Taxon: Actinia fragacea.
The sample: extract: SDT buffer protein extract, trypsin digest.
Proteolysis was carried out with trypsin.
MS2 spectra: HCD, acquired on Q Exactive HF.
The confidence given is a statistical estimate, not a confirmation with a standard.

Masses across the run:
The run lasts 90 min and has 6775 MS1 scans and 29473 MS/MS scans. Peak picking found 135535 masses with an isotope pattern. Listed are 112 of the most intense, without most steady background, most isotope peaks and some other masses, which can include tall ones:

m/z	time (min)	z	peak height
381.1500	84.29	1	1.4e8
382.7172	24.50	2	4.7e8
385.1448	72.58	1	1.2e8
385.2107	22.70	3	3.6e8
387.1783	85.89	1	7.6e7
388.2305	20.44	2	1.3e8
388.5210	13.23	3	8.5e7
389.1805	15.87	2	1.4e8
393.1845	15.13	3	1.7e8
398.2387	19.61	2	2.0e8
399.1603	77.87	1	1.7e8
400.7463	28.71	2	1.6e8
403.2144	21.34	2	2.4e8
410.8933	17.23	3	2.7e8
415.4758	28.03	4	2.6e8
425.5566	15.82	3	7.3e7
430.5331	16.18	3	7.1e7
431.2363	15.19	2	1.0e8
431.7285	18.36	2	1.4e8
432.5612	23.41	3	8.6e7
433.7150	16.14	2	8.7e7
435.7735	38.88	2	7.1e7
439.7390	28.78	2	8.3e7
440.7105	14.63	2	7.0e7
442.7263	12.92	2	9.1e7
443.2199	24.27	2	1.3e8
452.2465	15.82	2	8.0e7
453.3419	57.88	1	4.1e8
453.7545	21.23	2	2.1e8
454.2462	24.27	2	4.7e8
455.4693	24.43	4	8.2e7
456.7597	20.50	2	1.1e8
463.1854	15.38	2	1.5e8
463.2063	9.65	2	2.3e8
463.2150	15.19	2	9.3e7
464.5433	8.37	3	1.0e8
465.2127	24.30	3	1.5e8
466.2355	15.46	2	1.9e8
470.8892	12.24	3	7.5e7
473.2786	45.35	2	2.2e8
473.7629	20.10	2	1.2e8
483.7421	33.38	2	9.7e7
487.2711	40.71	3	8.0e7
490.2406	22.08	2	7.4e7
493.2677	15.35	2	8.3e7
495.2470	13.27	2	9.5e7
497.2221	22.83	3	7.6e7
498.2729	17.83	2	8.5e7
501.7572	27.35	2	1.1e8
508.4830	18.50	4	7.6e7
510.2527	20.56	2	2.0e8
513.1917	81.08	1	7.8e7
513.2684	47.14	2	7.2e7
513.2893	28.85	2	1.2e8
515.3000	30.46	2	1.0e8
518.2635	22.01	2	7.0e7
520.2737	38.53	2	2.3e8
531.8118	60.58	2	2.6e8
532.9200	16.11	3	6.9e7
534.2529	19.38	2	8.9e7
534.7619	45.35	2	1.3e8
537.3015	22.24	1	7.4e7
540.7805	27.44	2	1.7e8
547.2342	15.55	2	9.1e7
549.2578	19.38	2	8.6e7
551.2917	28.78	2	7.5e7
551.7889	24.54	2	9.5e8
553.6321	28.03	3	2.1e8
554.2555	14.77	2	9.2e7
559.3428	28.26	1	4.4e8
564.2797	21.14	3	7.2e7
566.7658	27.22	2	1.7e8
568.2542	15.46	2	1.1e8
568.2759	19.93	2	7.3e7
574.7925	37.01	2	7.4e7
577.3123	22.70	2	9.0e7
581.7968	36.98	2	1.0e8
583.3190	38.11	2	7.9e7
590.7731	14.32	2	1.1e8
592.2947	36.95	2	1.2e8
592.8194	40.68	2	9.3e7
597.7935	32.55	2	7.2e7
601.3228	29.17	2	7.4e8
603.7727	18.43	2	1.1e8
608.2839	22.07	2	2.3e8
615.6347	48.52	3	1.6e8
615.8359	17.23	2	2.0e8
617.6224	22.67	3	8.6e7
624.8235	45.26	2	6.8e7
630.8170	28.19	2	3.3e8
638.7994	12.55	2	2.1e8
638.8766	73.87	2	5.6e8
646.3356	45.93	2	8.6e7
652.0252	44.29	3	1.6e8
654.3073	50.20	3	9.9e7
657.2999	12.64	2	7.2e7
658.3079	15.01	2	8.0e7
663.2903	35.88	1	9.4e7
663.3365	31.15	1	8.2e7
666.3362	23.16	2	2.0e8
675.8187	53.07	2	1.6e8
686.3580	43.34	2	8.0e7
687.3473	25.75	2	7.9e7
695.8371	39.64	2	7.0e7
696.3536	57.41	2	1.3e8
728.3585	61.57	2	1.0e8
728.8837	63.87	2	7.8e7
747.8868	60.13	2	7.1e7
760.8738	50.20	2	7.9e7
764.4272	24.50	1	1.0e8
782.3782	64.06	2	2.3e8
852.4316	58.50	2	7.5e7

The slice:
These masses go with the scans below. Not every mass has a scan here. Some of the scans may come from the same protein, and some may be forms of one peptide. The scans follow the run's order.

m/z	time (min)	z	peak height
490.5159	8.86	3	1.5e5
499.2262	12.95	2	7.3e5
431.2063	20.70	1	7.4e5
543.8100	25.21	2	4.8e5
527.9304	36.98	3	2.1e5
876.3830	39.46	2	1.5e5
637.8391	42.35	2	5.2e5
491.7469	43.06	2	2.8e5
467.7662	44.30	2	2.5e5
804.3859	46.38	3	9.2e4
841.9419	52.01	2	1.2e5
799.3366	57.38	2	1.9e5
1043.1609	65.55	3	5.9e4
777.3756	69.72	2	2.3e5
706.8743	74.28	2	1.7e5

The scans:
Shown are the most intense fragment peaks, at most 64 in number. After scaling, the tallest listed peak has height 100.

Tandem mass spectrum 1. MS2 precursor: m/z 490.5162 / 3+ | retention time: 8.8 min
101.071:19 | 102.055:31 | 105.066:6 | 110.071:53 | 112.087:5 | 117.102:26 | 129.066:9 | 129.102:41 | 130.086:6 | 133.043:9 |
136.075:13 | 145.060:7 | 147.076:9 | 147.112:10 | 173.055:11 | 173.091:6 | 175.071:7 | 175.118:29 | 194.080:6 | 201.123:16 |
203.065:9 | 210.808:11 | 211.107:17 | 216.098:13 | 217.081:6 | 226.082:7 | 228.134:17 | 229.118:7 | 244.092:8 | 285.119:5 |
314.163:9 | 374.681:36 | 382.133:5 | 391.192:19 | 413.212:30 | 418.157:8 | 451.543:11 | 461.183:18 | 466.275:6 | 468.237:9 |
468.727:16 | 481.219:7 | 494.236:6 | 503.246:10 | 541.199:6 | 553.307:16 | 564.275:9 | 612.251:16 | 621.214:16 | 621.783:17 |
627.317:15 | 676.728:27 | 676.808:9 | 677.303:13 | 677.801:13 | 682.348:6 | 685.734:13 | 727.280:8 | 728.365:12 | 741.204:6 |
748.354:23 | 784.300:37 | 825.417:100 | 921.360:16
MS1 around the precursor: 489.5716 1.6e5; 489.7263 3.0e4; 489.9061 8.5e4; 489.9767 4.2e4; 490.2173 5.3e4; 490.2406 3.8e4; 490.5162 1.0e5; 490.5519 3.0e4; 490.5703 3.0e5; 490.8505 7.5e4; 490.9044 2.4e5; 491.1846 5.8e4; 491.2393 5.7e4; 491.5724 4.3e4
Proposed peptide: VEC[+57.0215]C[+57.0215]HGDYC[+57.0215]NR 99%
From: Uncharacterized protein LOC116287521 (LOC116287521, A0A6P8H0Z5, Actinia tenebrosa)
Annotated peaks:
101.071:19 <?> | 102.055:31 <E immonium> | 105.066:6 <?> | 110.071:53 <H immonium> | 112.087:5 <R-NH3 immonium> | 117.102:26 <?> | 129.066:9 <?> | 129.102:41 <?> | 130.086:6 <?> | 133.043:9 <C(cam) immonium> |
136.075:13 <Y immonium> | 145.060:7 <?> | 147.076:9 <?> | 147.112:10 <?> | 173.055:11 <?> | 173.091:6 <?> | 175.071:7 <?> | 175.118:29 <y1> | 194.080:6 <?> | 201.123:16 <a2> |
203.065:9 <?> | 210.808:11 <?> | 211.107:17 <b2-H2O> | 216.098:13 <?> | 217.081:6 <?> | 226.082:7 <?> | 228.134:17 <?> | 229.118:7 <b2> | 244.092:8 <?> | 285.119:5 <?> |
314.163:9 <?> | 374.681:36 <?> | 382.133:5 <?> | 391.192:19 <?> | 413.212:30 <?> | 418.157:8 <?> | 451.543:11 <?> | 461.183:18 <y7^2> | 466.275:6 <?> | 468.237:9 <?> |
468.727:16 <?> | 481.219:7 <?> | 494.236:6 <?> | 503.246:10 <?> | 541.199:6 <y8^2> | 553.307:16 <?> | 564.275:9 <?> | 612.251:16 <y4> | 621.214:16 <y9^2> | 621.783:17 <?> |
627.317:15 <?> | 676.728:27 <y10-H2O^2> | 676.808:9 <?> | 677.303:13 <?> | 677.801:13 <?> | 682.348:6 <?> | 685.734:13 <y10^2> | 727.280:8 <y5> | 728.365:12 <?> | 741.204:6 <?> |
748.354:23 <?> | 784.300:37 <y6> | 825.417:100 <?> | 921.360:16 <y7>

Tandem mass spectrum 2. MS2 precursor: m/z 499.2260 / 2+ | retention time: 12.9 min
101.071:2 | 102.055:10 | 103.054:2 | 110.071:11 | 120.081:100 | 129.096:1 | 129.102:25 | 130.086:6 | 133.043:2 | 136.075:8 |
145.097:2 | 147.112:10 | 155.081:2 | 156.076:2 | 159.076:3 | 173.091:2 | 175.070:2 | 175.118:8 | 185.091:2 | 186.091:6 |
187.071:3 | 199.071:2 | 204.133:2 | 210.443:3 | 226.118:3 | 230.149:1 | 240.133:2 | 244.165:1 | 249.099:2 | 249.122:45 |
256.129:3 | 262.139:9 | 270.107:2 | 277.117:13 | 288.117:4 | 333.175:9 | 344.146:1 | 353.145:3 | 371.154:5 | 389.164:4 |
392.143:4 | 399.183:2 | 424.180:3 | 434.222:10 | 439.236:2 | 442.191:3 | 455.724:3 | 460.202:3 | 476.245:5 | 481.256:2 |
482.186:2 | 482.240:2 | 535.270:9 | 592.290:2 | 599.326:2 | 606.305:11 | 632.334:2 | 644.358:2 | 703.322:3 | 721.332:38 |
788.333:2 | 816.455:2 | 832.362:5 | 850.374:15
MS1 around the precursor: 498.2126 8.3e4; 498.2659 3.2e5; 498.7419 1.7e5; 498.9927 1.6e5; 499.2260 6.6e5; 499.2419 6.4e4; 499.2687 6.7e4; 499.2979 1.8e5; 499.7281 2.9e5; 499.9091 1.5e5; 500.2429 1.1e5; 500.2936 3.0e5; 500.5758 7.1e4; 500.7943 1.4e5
Proposed peptide: FEDATTADK 99%
From: alpha-L-fucosidase (LOC116289591, A0A6P8HA12, Actinia tenebrosa)
Annotated peaks:
101.071:2 <?> | 102.055:10 <E immonium> | 103.054:2 <?> | 110.071:11 <?> | 120.081:100 <F immonium> | 129.096:1 <?> | 129.102:25 <y1-H2O> | 130.086:6 <y1-NH3> | 133.043:2 <?> | 136.075:8 <?> |
145.097:2 <AT-CO internal> | 147.112:10 <y1> | 155.081:2 <AT-H2O internal> | 156.076:2 <?> | 159.076:3 <DA-CO internal> | 173.091:2 <AT internal> | 175.070:2 <?> | 175.118:8 <?> | 185.091:2 <?> | 186.091:6 <?> |
187.071:3 <DA internal> | 199.071:2 <?> | 204.133:2 <?> | 210.443:3 <?> | 226.118:3 <?> | 230.149:1 <?> | 240.133:2 <?> | 244.165:1 <?> | 249.099:2 <?> | 249.122:45 <a2> |
256.129:3 <?> | 262.139:9 <y2> | 270.107:2 <DAT-H2O internal> | 277.117:13 <b2> | 288.117:4 <DAT internal> | 333.175:9 <y3> | 344.146:1 <?> | 353.145:3 <?> | 371.154:5 <?> | 389.164:4 <DATT internal> |
392.143:4 <b3> | 399.183:2 <?> | 424.180:3 <?> | 434.222:10 <y4> | 439.236:2 <?> | 442.191:3 <?> | 455.724:3 <?> | 460.202:3 <?> | 476.245:5 <?> | 481.256:2 <?> |
482.186:2 <?> | 482.240:2 <?> | 535.270:9 <y5> | 592.290:2 <?> | 599.326:2 <?> | 606.305:11 <y6> | 632.334:2 <?> | 644.358:2 <?> | 703.322:3 <y7-H2O> | 721.332:38 <y7> |
788.333:2 <?> | 816.455:2 <?> | 832.362:5 <y8-H2O> | 850.374:15 <y8>

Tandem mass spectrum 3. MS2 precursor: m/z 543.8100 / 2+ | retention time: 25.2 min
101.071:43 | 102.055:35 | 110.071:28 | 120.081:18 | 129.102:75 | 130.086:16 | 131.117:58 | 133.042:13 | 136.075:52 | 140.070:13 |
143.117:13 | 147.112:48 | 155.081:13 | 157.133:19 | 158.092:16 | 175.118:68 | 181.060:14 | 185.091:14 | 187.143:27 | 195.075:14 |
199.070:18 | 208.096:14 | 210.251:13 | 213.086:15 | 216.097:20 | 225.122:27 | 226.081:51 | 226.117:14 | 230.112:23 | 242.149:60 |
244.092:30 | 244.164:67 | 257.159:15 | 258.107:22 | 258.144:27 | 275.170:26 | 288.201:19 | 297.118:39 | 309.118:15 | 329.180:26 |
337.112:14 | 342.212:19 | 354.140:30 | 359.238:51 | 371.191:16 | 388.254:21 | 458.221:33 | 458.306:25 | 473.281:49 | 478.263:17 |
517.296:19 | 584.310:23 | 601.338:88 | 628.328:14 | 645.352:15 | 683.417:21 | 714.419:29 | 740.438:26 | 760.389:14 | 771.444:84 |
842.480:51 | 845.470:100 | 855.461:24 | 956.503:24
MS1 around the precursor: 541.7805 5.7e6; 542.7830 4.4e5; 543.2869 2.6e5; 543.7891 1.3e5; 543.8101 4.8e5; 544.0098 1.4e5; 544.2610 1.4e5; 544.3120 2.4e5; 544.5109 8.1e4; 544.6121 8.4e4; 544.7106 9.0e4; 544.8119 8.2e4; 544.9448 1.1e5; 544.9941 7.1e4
Proposed peptide: IQSLQEIQK 99%
From: GRB10-interacting GYF protein 2-like isoform X1 (LOC116305940, A0A6P8IWM8, Actinia tenebrosa)
Annotated peaks:
101.071:43 <Q immonium> | 102.055:35 <E immonium> | 110.071:28 <?> | 120.081:18 <?> | 129.102:75 <y1-H2O> | 130.086:16 <y1-NH3> | 131.117:58 <?> | 133.042:13 <?> | 136.075:52 <?> | 140.070:13 <?> |
143.117:13 <?> | 147.112:48 <y1> | 155.081:13 <?> | 157.133:19 <?> | 158.092:16 <?> | 175.118:68 <?> | 181.060:14 <?> | 185.091:14 <?> | 187.143:27 <?> | 195.075:14 <?> |
199.070:18 <?> | 208.096:14 <?> | 210.251:13 <?> | 213.086:15 <?> | 216.097:20 <?> | 225.122:27 <b2-NH3> | 226.081:51 <?> | 226.117:14 <?> | 230.112:23 <?> | 242.149:60 <b2> |
244.092:30 <?> | 244.164:67 <?> | 257.159:15 <y2-H2O> | 258.107:22 <?> | 258.144:27 <y2-NH3> | 275.170:26 <y2> | 288.201:19 <?> | 297.118:39 <?> | 309.118:15 <?> | 329.180:26 <b3> |
337.112:14 <?> | 342.212:19 <?> | 354.140:30 <?> | 359.238:51 <?> | 371.191:16 <LQE internal> | 388.254:21 <y3> | 458.221:33 <SLQE internal> | 458.306:25 <?> | 473.281:49 <?> | 478.263:17 <y8-H2O^2> |
517.296:19 <y4> | 584.310:23 <?> | 601.338:88 <?> | 628.328:14 <y5-NH3> | 645.352:15 <y5> | 683.417:21 <?> | 714.419:29 <?> | 740.438:26 <?> | 760.389:14 <?> | 771.444:84 <?> |
842.480:51 <?> | 845.470:100 <y7> | 855.461:24 <?> | 956.503:24 <y8-NH3>

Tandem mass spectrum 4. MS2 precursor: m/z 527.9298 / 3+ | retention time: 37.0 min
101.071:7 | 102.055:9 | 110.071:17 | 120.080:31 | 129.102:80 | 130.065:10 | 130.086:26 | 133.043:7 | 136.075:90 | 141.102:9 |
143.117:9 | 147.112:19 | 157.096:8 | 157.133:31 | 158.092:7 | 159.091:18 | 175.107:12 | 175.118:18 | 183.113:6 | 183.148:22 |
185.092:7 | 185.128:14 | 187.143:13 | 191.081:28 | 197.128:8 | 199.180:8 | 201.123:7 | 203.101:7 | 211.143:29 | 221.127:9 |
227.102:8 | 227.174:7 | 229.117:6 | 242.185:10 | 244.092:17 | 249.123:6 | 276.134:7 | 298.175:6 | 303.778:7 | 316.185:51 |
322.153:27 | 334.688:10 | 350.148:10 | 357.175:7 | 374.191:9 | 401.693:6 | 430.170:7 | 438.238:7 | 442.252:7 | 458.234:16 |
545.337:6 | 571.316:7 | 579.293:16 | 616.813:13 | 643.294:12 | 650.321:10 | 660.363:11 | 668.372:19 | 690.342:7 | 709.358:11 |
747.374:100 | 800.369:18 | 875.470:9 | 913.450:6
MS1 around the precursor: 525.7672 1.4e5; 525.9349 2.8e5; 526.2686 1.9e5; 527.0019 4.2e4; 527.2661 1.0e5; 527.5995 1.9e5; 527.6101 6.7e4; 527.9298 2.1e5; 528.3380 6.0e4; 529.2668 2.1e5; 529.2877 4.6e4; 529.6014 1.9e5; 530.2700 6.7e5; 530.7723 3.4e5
Proposed peptide: TTFTDDQIDKLER 90%
From: Paired box protein Pax-5-like isoform X1 (LOC116291861, A0A6P8HQJ1, Actinia tenebrosa)
Annotated peaks:
101.071:7 <Q immonium> | 102.055:9 <E immonium> | 110.071:17 <?> | 120.080:31 <F immonium> | 129.102:80 <?> | 130.065:10 <?> | 130.086:26 <?> | 133.043:7 <?> | 136.075:90 <?> | 141.102:9 <?> |
143.117:9 <?> | 147.112:19 <?> | 157.096:8 <?> | 157.133:31 <?> | 158.092:7 <y1-NH3> | 159.091:18 <?> | 175.107:12 <a2> | 175.118:18 <y1> | 183.113:6 <?> | 183.148:22 <?> |
185.092:7 <b2-H2O> | 185.128:14 <?> | 187.143:13 <?> | 191.081:28 <?> | 197.128:8 <?> | 199.180:8 <?> | 201.123:7 <?> | 203.101:7 <b2> | 211.143:29 <?> | 221.127:9 <?> |
227.102:8 <?> | 227.174:7 <?> | 229.117:6 <?> | 242.185:10 <?> | 244.092:17 <?> | 249.123:6 <?> | 276.134:7 <?> | 298.175:6 <?> | 303.778:7 <?> | 316.185:51 <?> |
322.153:27 <?> | 334.688:10 <?> | 350.148:10 <?> | 357.175:7 <?> | 374.191:9 <?> | 401.693:6 <?> | 430.170:7 <?> | 438.238:7 <?> | 442.252:7 <y7-H2O^2> | 458.234:16 <?> |
545.337:6 <y4> | 571.316:7 <?> | 579.293:16 <?> | 616.813:13 <?> | 643.294:12 <?> | 650.321:10 <?> | 660.363:11 <y5> | 668.372:19 <?> | 690.342:7 <y11^2> | 709.358:11 <?> |
747.374:100 <?> | 800.369:18 <?> | 875.470:9 <?> | 913.450:6 <?>

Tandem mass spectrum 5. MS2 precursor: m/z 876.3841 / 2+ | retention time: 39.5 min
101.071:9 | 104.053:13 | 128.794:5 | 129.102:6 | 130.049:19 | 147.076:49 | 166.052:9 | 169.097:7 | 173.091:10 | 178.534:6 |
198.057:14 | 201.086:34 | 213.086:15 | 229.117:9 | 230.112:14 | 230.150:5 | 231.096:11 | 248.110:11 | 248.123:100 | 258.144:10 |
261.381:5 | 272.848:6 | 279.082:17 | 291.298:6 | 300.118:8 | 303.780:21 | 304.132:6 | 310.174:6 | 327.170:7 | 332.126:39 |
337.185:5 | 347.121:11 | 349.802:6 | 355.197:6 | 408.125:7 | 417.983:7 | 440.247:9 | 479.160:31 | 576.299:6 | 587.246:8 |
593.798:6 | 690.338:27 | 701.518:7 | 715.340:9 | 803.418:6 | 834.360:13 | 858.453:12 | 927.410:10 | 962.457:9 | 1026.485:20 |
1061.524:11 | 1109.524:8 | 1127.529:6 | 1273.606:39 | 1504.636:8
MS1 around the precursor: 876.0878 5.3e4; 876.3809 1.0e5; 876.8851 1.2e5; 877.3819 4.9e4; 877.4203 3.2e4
Proposed peptide: no reliable match

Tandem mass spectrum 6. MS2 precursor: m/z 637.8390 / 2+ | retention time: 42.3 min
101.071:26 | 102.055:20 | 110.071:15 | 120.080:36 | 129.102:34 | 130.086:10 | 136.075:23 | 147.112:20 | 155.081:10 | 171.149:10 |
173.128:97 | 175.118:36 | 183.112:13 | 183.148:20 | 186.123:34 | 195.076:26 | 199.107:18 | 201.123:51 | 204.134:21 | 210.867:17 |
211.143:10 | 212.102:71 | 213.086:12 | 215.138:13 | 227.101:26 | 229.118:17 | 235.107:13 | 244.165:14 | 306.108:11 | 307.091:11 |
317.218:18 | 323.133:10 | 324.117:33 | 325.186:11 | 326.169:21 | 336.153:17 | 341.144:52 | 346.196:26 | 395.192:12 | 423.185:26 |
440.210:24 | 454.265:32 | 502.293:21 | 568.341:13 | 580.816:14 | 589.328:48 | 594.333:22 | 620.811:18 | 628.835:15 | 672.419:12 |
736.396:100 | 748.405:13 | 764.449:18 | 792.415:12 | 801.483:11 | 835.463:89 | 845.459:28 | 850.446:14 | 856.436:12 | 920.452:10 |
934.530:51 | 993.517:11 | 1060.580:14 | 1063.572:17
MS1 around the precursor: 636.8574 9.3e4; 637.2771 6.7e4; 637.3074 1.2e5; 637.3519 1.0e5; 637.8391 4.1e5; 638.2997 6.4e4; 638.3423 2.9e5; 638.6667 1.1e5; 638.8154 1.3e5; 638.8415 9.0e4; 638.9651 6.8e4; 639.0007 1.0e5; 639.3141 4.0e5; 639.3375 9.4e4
Proposed peptide: NPEVVFSGGALGK 99%
From: Echinoderm microtubule-associated protein-like 6 (LOC116305603, A0A6P8IWD2, Actinia tenebrosa)
Annotated peaks:
101.071:26 <?> | 102.055:20 <E immonium> | 110.071:15 <?> | 120.080:36 <F immonium> | 129.102:34 <y1-H2O> | 130.086:10 <y1-NH3> | 136.075:23 <?> | 147.112:20 <y1> | 155.081:10 <?> | 171.149:10 <?> |
173.128:97 <?> | 175.118:36 <?> | 183.112:13 <?> | 183.148:20 <?> | 186.123:34 <y2-H2O> | 195.076:26 <b2-NH3> | 199.107:18 <PE-CO internal> | 201.123:51 <EV-CO internal> | 204.134:21 <y2> | 210.867:17 <?> |
211.143:10 <?> | 212.102:71 <b2> | 213.086:12 <?> | 215.138:13 <?> | 227.101:26 <PE internal> | 229.118:17 <EV internal> | 235.107:13 <FS internal> | 244.165:14 <?> | 306.108:11 <?> | 307.091:11 <?> |
317.218:18 <y3> | 323.133:10 <b3-H2O> | 324.117:33 <b3-NH3> | 325.186:11 <?> | 326.169:21 <PEV internal> | 336.153:17 <?> | 341.144:52 <b3> | 346.196:26 <?> | 395.192:12 <?> | 423.185:26 <b4-NH3> |
440.210:24 <b4> | 454.265:32 <?> | 502.293:21 <y6> | 568.341:13 <?> | 580.816:14 <y12^2> | 589.328:48 <y7> | 594.333:22 <?> | 620.811:18 <?> | 628.835:15 <precursor-H2O^2> | 672.419:12 <?> |
736.396:100 <y8> | 748.405:13 <?> | 764.449:18 <?> | 792.415:12 <?> | 801.483:11 <?> | 835.463:89 <y9> | 845.459:28 <?> | 850.446:14 <?> | 856.436:12 <?> | 920.452:10 <?> |
934.530:51 <y10> | 993.517:11 <?> | 1060.580:14 <?> | 1063.572:17 <y11>

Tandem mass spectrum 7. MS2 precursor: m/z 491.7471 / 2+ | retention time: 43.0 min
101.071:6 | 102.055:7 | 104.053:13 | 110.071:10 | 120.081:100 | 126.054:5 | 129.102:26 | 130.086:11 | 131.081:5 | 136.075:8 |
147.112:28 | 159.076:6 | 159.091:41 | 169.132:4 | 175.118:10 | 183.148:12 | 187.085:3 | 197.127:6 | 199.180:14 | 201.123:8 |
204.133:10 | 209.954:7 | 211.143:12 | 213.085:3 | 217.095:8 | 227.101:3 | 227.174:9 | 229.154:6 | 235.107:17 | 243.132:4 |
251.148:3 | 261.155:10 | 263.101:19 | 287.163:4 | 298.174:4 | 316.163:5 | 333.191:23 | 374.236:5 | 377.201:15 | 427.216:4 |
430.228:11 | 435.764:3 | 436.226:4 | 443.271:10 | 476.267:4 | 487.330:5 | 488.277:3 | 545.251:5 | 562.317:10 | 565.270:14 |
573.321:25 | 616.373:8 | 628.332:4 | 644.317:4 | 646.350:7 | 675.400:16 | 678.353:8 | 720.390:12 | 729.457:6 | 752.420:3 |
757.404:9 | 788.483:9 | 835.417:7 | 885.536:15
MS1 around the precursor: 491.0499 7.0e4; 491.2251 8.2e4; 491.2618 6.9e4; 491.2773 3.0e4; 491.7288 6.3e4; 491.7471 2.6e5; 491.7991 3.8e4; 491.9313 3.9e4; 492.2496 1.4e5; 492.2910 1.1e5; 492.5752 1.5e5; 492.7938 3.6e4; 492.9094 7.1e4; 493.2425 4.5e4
Proposed peptide: FDFPVTEK 99%
From: Echinoderm microtubule-associated protein-like 6 (LOC116305603, A0A6P8IWD2, Actinia tenebrosa)
Annotated peaks:
101.071:6 <?> | 102.055:7 <E immonium> | 104.053:13 <?> | 110.071:10 <?> | 120.081:100 <F immonium> | 126.054:5 <?> | 129.102:26 <y1-H2O> | 130.086:11 <y1-NH3> | 131.081:5 <?> | 136.075:8 <?> |
147.112:28 <y1> | 159.076:6 <?> | 159.091:41 <?> | 169.132:4 <?> | 175.118:10 <?> | 183.148:12 <?> | 187.085:3 <?> | 197.127:6 <?> | 199.180:14 <?> | 201.123:8 <?> |
204.133:10 <?> | 209.954:7 <?> | 211.143:12 <?> | 213.085:3 <?> | 217.095:8 <?> | 227.101:3 <?> | 227.174:9 <?> | 229.154:6 <?> | 235.107:17 <a2> | 243.132:4 <?> |
251.148:3 <?> | 261.155:10 <?> | 263.101:19 <b2> | 287.163:4 <y5^2> | 298.174:4 <PVT internal> | 316.163:5 <?> | 333.191:23 <?> | 374.236:5 <?> | 377.201:15 <y3> | 427.216:4 <PVTE internal> |
430.228:11 <?> | 435.764:3 <?> | 436.226:4 <?> | 443.271:10 <?> | 476.267:4 <y4> | 487.330:5 <?> | 488.277:3 <?> | 545.251:5 <?> | 562.317:10 <?> | 565.270:14 <?> |
573.321:25 <y5> | 616.373:8 <?> | 628.332:4 <?> | 644.317:4 <?> | 646.350:7 <?> | 675.400:16 <?> | 678.353:8 <?> | 720.390:12 <y6> | 729.457:6 <?> | 752.420:3 <?> |
757.404:9 <?> | 788.483:9 <?> | 835.417:7 <y7> | 885.536:15 <?>

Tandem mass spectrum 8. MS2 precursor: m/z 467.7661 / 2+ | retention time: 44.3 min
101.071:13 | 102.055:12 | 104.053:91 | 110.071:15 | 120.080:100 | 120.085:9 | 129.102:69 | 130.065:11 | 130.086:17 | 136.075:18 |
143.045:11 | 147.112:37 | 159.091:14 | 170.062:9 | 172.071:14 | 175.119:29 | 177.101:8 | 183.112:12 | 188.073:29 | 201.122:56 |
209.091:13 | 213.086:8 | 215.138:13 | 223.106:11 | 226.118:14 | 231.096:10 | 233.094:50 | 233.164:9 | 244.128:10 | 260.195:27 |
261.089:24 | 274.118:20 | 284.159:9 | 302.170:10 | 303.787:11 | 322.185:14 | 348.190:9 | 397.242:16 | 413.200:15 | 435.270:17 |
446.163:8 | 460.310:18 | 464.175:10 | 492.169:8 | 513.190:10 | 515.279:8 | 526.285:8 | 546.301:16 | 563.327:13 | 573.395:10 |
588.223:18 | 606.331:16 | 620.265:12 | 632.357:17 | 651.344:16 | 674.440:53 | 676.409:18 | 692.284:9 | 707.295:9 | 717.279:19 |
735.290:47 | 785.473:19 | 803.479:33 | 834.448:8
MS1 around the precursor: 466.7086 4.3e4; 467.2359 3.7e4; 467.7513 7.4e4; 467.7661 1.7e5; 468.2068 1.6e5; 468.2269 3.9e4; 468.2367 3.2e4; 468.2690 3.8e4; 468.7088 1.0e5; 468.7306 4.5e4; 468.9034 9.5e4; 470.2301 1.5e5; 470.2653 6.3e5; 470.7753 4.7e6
Proposed peptide: METLSILK 99%
From: Echinoderm microtubule-associated protein-like 6 (LOC116305603, A0A6P8IWD2, Actinia tenebrosa)
Annotated peaks:
101.071:13 <?> | 102.055:12 <E immonium> | 104.053:91 <M immonium> | 110.071:15 <?> | 120.080:100 <?> | 120.085:9 <?> | 129.102:69 <y1-H2O> | 130.065:11 <?> | 130.086:17 <y1-NH3> | 136.075:18 <?> |
143.045:11 <?> | 147.112:37 <y1> | 159.091:14 <?> | 170.062:9 <?> | 172.071:14 <?> | 175.119:29 <?> | 177.101:8 <?> | 183.112:12 <?> | 188.073:29 <?> | 201.122:56 <?> |
209.091:13 <?> | 213.086:8 <?> | 215.138:13 <?> | 223.106:11 <?> | 226.118:14 <?> | 231.096:10 <?> | 233.094:50 <a2> | 233.164:9 <?> | 244.128:10 <?> | 260.195:27 <y2> |
261.089:24 <b2> | 274.118:20 <?> | 284.159:9 <TLS-H2O internal> | 302.170:10 <TLS internal> | 303.787:11 <?> | 322.185:14 <?> | 348.190:9 <?> | 397.242:16 <?> | 413.200:15 <?> | 435.270:17 <?> |
446.163:8 <?> | 460.310:18 <y4> | 464.175:10 <?> | 492.169:8 <?> | 513.190:10 <?> | 515.279:8 <?> | 526.285:8 <?> | 546.301:16 <?> | 563.327:13 <?> | 573.395:10 <y5> |
588.223:18 <?> | 606.331:16 <?> | 620.265:12 <?> | 632.357:17 <?> | 651.344:16 <?> | 674.440:53 <y6> | 676.409:18 <?> | 692.284:9 <?> | 707.295:9 <?> | 717.279:19 <?> |
735.290:47 <?> | 785.473:19 <y7-H2O> | 803.479:33 <y7> | 834.448:8 <?>

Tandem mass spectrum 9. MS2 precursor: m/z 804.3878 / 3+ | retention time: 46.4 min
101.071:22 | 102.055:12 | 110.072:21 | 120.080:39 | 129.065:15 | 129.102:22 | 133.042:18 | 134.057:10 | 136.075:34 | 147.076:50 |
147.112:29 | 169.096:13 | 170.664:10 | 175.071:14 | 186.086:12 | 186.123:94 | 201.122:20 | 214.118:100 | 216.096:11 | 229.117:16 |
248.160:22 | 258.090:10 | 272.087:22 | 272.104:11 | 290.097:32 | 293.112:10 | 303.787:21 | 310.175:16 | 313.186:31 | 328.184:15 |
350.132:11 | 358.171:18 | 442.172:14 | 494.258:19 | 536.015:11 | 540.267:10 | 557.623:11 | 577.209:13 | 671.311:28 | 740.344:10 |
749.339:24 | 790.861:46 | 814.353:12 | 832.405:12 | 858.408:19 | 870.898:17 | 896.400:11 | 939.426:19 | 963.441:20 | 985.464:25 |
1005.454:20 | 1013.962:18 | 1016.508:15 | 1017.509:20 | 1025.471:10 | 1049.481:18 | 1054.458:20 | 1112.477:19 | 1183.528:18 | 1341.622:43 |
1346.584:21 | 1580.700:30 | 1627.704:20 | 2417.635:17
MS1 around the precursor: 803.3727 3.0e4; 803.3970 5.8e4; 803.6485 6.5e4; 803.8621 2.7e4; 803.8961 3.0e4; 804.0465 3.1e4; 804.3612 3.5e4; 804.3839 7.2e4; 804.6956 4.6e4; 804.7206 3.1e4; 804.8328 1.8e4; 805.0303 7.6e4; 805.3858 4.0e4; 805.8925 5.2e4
Proposed peptide: NVVATGQIGNDPC[+57.0215]VHVWDAETK at M+1 99%
From: Echinoderm microtubule-associated protein-like 6 (LOC116305603, A0A6P8IWD2, Actinia tenebrosa)
Annotated peaks:
101.071:22 <Q immonium> | 102.055:12 <E immonium> | 110.072:21 <H immonium> | 120.080:39 <?> | 129.065:15 <?> | 129.102:22 <y1-H2O> | 133.042:18 <C(cam) immonium> | 134.057:10 <?> | 136.075:34 <?> | 147.076:50 <?> |
147.112:29 <y1> | 169.096:13 <?> | 170.664:10 <?> | 175.071:14 <?> | 186.086:12 <?> | 186.123:94 <a2> | 201.122:20 <?> | 214.118:100 <b2> | 216.096:11 <?> | 229.117:16 <?> |
248.160:22 <y2> | 258.090:10 <?> | 272.087:22 <?> | 272.104:11 <?> | 290.097:32 <?> | 293.112:10 <?> | 303.787:21 <?> | 310.175:16 <?> | 313.186:31 <b3> | 328.184:15 <?> |
350.132:11 <?> | 358.171:18 <ATGQ internal> | 442.172:14 <?> | 494.258:19 <?> | 536.015:11 <?> | 540.267:10 <?> | 557.623:11 <?> | 577.209:13 <?> | 671.311:28 <y11^2> | 740.344:10 <?> |
749.339:24 <y6> | 790.861:46 <?> | 814.353:12 <y14^2> | 832.405:12 <?> | 858.408:19 <?> | 870.898:17 <y15^2> | 896.400:11 <?> | 939.426:19 <?> | 963.441:20 <y17^2> | 985.464:25 <y8> |
1005.454:20 <y18-NH3^2> | 1013.962:18 <y18^2> | 1016.508:15 <?> | 1017.509:20 <?> | 1025.471:10 <?> | 1049.481:18 <y19^2> | 1054.458:20 <?> | 1112.477:19 <?> | 1183.528:18 <?> | 1341.622:43 <y11> |
1346.584:21 <?> | 1580.700:30 <?> | 1627.704:20 <y14> | 2417.635:17 <?>

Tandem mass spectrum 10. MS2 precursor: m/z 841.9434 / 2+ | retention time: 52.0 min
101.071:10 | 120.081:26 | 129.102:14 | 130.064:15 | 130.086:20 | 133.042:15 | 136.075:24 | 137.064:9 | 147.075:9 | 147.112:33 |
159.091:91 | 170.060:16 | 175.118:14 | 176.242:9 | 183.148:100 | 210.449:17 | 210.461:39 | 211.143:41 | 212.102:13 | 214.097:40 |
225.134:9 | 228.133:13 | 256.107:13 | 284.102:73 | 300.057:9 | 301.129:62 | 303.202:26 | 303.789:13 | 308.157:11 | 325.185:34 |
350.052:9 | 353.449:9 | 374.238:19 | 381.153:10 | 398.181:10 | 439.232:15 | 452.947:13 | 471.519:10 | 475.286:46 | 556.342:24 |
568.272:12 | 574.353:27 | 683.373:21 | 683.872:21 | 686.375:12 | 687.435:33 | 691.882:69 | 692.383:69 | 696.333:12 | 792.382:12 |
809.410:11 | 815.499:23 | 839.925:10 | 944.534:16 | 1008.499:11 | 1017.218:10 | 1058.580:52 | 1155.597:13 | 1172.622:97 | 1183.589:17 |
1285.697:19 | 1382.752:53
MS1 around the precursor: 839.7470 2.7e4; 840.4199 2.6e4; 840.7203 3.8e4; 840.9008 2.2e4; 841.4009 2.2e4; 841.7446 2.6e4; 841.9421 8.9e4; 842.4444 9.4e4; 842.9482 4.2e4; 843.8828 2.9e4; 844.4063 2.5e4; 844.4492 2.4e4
Proposed peptide: WNPINNEQLVTAGVK 99%
From: Echinoderm microtubule-associated protein-like 6 (LOC116305603, A0A6P8IWD2, Actinia tenebrosa)
Annotated peaks:
101.071:10 <Q immonium> | 120.081:26 <?> | 129.102:14 <y1-H2O> | 130.064:15 <?> | 130.086:20 <y1-NH3> | 133.042:15 <?> | 136.075:24 <?> | 137.064:9 <?> | 147.075:9 <?> | 147.112:33 <y1> |
159.091:91 <W immonium> | 170.060:16 <?> | 175.118:14 <?> | 176.242:9 <?> | 183.148:100 <PI-CO internal> | 210.449:17 <?> | 210.461:39 <?> | 211.143:41 <PI internal> | 212.102:13 <NP internal> | 214.097:40 <?> |
225.134:9 <?> | 228.133:13 <IN internal> | 256.107:13 <?> | 284.102:73 <b2-NH3> | 300.057:9 <?> | 301.129:62 <b2> | 303.202:26 <y3> | 303.789:13 <?> | 308.157:11 <?> | 325.185:34 <NPI internal> |
350.052:9 <?> | 353.449:9 <?> | 374.238:19 <y4> | 381.153:10 <b3-NH3> | 398.181:10 <b3> | 439.232:15 <NPIN internal> | 452.947:13 <?> | 471.519:10 <?> | 475.286:46 <y5> | 556.342:24 <y6-H2O> |
568.272:12 <PINNE internal> | 574.353:27 <y6> | 683.373:21 <y13-NH3^2> | 683.872:21 <y13-NH3^2 isotope> | 686.375:12 <?> | 687.435:33 <y7> | 691.882:69 <y13^2> | 692.383:69 <y13^2 isotope> | 696.333:12 <PINNEQ internal> | 792.382:12 <?> |
809.410:11 <?> | 815.499:23 <y8> | 839.925:10 <?> | 944.534:16 <y9> | 1008.499:11 <?> | 1017.218:10 <?> | 1058.580:52 <y10> | 1155.597:13 <y11-NH3> | 1172.622:97 <y11> | 1183.589:17 <?> |
1285.697:19 <y12> | 1382.752:53 <y13>

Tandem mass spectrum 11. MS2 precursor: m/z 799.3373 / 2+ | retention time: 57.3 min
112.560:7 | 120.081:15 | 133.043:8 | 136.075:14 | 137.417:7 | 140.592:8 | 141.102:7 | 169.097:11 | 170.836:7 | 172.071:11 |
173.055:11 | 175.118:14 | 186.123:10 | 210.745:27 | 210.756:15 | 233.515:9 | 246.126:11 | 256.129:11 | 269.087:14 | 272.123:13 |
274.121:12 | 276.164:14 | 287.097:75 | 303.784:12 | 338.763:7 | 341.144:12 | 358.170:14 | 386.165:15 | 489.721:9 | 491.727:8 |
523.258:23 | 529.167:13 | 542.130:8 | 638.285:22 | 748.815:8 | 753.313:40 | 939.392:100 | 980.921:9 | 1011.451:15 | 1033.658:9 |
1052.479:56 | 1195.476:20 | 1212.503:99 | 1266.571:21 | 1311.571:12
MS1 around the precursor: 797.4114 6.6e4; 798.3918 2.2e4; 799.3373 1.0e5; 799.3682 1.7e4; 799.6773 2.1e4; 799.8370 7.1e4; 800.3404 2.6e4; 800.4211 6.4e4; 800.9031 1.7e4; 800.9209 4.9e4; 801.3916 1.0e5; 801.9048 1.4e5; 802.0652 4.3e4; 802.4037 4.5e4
Proposed peptide: DGNVC[+57.0215]LWDDNFSR 99%
From: Echinoderm microtubule-associated protein-like 6 (LOC116305603, A0A6P8IWD2, Actinia tenebrosa)
Annotated peaks:
112.560:7 <?> | 120.081:15 <F immonium> | 133.043:8 <C(cam) immonium> | 136.075:14 <?> | 137.417:7 <?> | 140.592:8 <?> | 141.102:7 <?> | 169.097:11 <?> | 170.836:7 <?> | 172.071:11 <GN internal> |
173.055:11 <b2> | 175.118:14 <y1> | 186.123:10 <?> | 210.745:27 <?> | 210.756:15 <?> | 233.515:9 <?> | 246.126:11 <C[+57.0215]L-CO internal> | 256.129:11 <?> | 269.087:14 <b3-H2O> | 272.123:13 <?> |
274.121:12 <C[+57.0215]L internal> | 276.164:14 <?> | 287.097:75 <b3> | 303.784:12 <?> | 338.763:7 <?> | 341.144:12 <?> | 358.170:14 <a4> | 386.165:15 <b4> | 489.721:9 <?> | 491.727:8 <?> |
523.258:23 <y4> | 529.167:13 <b5-NH3> | 542.130:8 <?> | 638.285:22 <y5> | 748.815:8 <?> | 753.313:40 <y6> | 939.392:100 <y7> | 980.921:9 <?> | 1011.451:15 <?> | 1033.658:9 <?> |
1052.479:56 <y8> | 1195.476:20 <y9-NH3> | 1212.503:99 <y9> | 1266.571:21 <?> | 1311.571:12 <y10>

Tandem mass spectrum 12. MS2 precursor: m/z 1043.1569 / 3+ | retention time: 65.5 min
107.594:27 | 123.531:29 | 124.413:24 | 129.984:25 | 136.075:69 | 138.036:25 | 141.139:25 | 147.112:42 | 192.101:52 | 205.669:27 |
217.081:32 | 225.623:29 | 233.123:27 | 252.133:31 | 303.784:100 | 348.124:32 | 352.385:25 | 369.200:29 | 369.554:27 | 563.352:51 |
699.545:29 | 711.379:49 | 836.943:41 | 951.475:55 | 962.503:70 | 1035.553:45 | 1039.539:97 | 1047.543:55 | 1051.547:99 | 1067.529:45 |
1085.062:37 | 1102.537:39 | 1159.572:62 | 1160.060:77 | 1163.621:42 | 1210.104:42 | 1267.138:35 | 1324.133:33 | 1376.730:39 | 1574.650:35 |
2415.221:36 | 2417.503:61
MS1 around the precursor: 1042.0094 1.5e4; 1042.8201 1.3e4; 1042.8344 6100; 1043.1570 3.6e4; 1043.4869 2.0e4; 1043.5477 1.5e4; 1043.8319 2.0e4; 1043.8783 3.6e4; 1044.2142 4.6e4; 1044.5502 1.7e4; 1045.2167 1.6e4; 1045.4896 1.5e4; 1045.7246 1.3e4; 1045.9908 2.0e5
Proposed peptide: YTDTNDVNATDAAFNHNVLVTGDDFGLVK at M+1 35%; alternatively YTDTNDVN[+0.9840]ATDAAFNHNVLVTGDDFGLVK 20%; alternatively YTDTNDVNATDAAFN[+0.9840]HNVLVTGDDFGLVK 20%; alternatively YTDTN[+0.9840]DVNATDAAFNHNVLVTGDDFGLVK 15%
A deamidated peptide is hard to tell from a heavier isotope of the unmodified one.
From: Echinoderm microtubule-associated protein-like 6 (LOC116305603, A0A6P8IWD2, Actinia tenebrosa)
Annotated peaks, assuming the first:
107.594:27 <?> | 123.531:29 <?> | 124.413:24 <?> | 129.984:25 <?> | 136.075:69 <Y immonium> | 138.036:25 <?> | 141.139:25 <?> | 147.112:42 <y1> | 192.101:52 <?> | 205.669:27 <?> |
217.081:32 <?> | 225.623:29 <?> | 233.123:27 <?> | 252.133:31 <?> | 303.784:100 <?> | 348.124:32 <?> | 352.385:25 <?> | 369.200:29 <?> | 369.554:27 <?> | 563.352:51 <y5> |
699.545:29 <?> | 711.379:49 <?> | 836.943:41 <?> | 951.475:55 <y9> | 962.503:70 <?> | 1035.553:45 <?> | 1039.539:97 <?> | 1047.543:55 <?> | 1051.547:99 <?> | 1067.529:45 <?> |
1085.062:37 <?> | 1102.537:39 <y21^2> | 1159.572:62 <y22^2> | 1160.060:77 <?> | 1163.621:42 <y11> | 1210.104:42 <?> | 1267.138:35 <?> | 1324.133:33 <?> | 1376.730:39 <y13> | 1574.650:35 <?> |
2415.221:36 <?> | 2417.503:61 <?>

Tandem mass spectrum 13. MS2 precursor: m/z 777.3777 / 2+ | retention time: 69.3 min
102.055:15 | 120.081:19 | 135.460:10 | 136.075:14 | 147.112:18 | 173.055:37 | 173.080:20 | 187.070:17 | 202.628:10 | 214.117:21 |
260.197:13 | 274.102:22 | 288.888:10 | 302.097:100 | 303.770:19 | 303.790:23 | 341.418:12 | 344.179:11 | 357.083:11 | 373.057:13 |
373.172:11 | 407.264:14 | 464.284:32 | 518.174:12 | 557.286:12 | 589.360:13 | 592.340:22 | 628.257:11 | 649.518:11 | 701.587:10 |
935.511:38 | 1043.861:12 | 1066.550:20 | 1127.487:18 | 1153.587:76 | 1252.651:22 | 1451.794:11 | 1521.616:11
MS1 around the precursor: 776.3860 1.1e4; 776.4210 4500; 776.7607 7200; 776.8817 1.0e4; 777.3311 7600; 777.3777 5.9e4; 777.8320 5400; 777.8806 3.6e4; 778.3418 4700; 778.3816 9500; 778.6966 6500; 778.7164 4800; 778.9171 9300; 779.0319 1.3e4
Proposed peptide: DGEVSMTEIQGFLK 99%
From: Calretinin-like isoform X1 (LOC116306418, A0A6P8IY05, Actinia tenebrosa)
Annotated peaks:
102.055:15 <E immonium> | 120.081:19 <F immonium> | 135.460:10 <?> | 136.075:14 <?> | 147.112:18 <y1> | 173.055:37 <b2> | 173.080:20 <?> | 187.070:17 <GE internal> | 202.628:10 <?> | 214.117:21 <?> |
260.197:13 <y2> | 274.102:22 <a3> | 288.888:10 <?> | 302.097:100 <b3> | 303.770:19 <?> | 303.790:23 <?> | 341.418:12 <?> | 344.179:11 <TEI internal> | 357.083:11 <?> | 373.057:13 <?> |
373.172:11 <GEVS internal> | 407.264:14 <y3> | 464.284:32 <y4> | 518.174:12 <?> | 557.286:12 <?> | 589.360:13 <?> | 592.340:22 <y5> | 628.257:11 <?> | 649.518:11 <?> | 701.587:10 <?> |
935.511:38 <y8> | 1043.861:12 <?> | 1066.550:20 <y9> | 1127.487:18 <?> | 1153.587:76 <y10> | 1252.651:22 <y11> | 1451.794:11 <?> | 1521.616:11 <?>

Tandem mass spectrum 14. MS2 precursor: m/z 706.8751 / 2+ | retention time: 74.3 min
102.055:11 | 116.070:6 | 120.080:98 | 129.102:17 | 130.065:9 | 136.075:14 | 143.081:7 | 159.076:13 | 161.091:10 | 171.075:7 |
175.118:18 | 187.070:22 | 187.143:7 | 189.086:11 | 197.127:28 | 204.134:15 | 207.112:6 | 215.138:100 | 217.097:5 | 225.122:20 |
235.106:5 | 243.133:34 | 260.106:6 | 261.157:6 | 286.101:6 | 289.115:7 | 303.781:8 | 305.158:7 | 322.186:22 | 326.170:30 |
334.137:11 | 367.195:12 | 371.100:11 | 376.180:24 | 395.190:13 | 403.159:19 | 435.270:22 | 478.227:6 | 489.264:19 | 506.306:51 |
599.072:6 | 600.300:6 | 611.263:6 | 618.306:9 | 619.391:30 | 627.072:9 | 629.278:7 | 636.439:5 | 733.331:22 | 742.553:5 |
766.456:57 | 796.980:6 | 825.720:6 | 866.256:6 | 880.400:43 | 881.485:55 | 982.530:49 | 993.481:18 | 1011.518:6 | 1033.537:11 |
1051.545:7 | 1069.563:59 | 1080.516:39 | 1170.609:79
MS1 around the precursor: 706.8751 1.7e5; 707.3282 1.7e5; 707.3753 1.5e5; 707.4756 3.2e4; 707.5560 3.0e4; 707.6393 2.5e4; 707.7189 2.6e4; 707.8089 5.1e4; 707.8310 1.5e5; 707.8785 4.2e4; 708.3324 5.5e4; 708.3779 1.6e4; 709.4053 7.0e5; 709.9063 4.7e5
Proposed peptide: ELTSTDFIAIFR 99%
From: Calretinin-like isoform X1 (LOC116306418, A0A6P8IY05, Actinia tenebrosa)
Annotated peaks:
102.055:11 <a1> | 116.070:6 <?> | 120.080:98 <F immonium> | 129.102:17 <?> | 130.065:9 <?> | 136.075:14 <?> | 143.081:7 <?> | 159.076:13 <?> | 161.091:10 <TS-CO internal> | 171.075:7 <TS-H2O internal> |
175.118:18 <y1> | 187.070:22 <?> | 187.143:7 <?> | 189.086:11 <TS internal> | 197.127:28 <?> | 204.134:15 <?> | 207.112:6 <?> | 215.138:100 <a2> | 217.097:5 <?> | 225.122:20 <b2-H2O> |
235.106:5 <?> | 243.133:34 <b2> | 260.106:6 <?> | 261.157:6 <FI internal> | 286.101:6 <?> | 289.115:7 <?> | 303.781:8 <?> | 305.158:7 <y2-NH3> | 322.186:22 <y2> | 326.170:30 <b3-H2O> |
334.137:11 <?> | 367.195:12 <?> | 371.100:11 <?> | 376.180:24 <?> | 395.190:13 <?> | 403.159:19 <?> | 435.270:22 <y3> | 478.227:6 <?> | 489.264:19 <?> | 506.306:51 <y4> |
599.072:6 <?> | 600.300:6 <?> | 611.263:6 <?> | 618.306:9 <?> | 619.391:30 <y5> | 627.072:9 <?> | 629.278:7 <b6-H2O> | 636.439:5 <?> | 733.331:22 <?> | 742.553:5 <?> |
766.456:57 <y6> | 796.980:6 <?> | 825.720:6 <?> | 866.256:6 <?> | 880.400:43 <?> | 881.485:55 <y7> | 982.530:49 <y8> | 993.481:18 <?> | 1011.518:6 <?> | 1033.537:11 <?> |
1051.545:7 <y9-H2O> | 1069.563:59 <y9> | 1080.516:39 <?> | 1170.609:79 <y10>

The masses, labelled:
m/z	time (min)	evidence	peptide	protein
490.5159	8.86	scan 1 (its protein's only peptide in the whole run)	VEC[+57.0215]C[+57.0215]HGDYC[+57.0215]NR	Uncharacterized protein LOC116287521 (A0A6P8H0Z5) (rests on one peptide)
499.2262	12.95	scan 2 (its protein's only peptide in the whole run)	FEDATTADK	alpha-L-fucosidase (A0A6P8HA12) (rests on one peptide)
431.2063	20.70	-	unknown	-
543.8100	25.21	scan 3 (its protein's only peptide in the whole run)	IQSLQEIQK	GRB10-interacting GYF protein 2-like isoform X1 (A0A6P8IWM8) (rests on one peptide)
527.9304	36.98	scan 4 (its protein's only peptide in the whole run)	TTFTDDQIDKLER	Paired box protein Pax-5-like isoform X1 (A0A6P8HQJ1) (rests on one peptide)
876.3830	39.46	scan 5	unknown	-
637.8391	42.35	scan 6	NPEVVFSGGALGK	Echinoderm microtubule-associated protein-like 6 (A0A6P8IWD2)
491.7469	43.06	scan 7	FDFPVTEK	Echinoderm microtubule-associated protein-like 6 (A0A6P8IWD2)
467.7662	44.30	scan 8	METLSILK	Echinoderm microtubule-associated protein-like 6 (A0A6P8IWD2)
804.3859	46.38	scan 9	NVVATGQIGNDPC[+57.0215]VHVWDAETK at M+1	Echinoderm microtubule-associated protein-like 6 (A0A6P8IWD2)
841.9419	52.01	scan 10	WNPINNEQLVTAGVK	Echinoderm microtubule-associated protein-like 6 (A0A6P8IWD2)
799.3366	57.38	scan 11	DGNVC[+57.0215]LWDDNFSR	Echinoderm microtubule-associated protein-like 6 (A0A6P8IWD2)
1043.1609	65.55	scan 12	YTDTNDVNATDAAFNHNVLVTGDDFGLVK at M+1 (uncertain)	Echinoderm microtubule-associated protein-like 6 (A0A6P8IWD2)
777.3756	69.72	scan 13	DGEVSMTEIQGFLK	Calretinin-like isoform X1 (A0A6P8IY05)
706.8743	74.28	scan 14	ELTSTDFIAIFR	Calretinin-like isoform X1 (A0A6P8IY05)

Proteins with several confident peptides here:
- Scans 6, 7, 8, 9, 10, 11 and 12: 7 peptides of Echinoderm microtubule-associated protein-like 6 (LOC116305603, A0A6P8IWD2, Actinia tenebrosa). These scans cover residues 515-543, 766-773, 829-843, 879-891, 927-939, 1439-1460 and 1925-1932 of its 1974 residues.
- Scans 13 and 14: 2 peptides of Calretinin-like isoform X1 (LOC116306418, A0A6P8IY05, Actinia tenebrosa). These scans cover residues 53-64 and 215-228 of its 331 residues.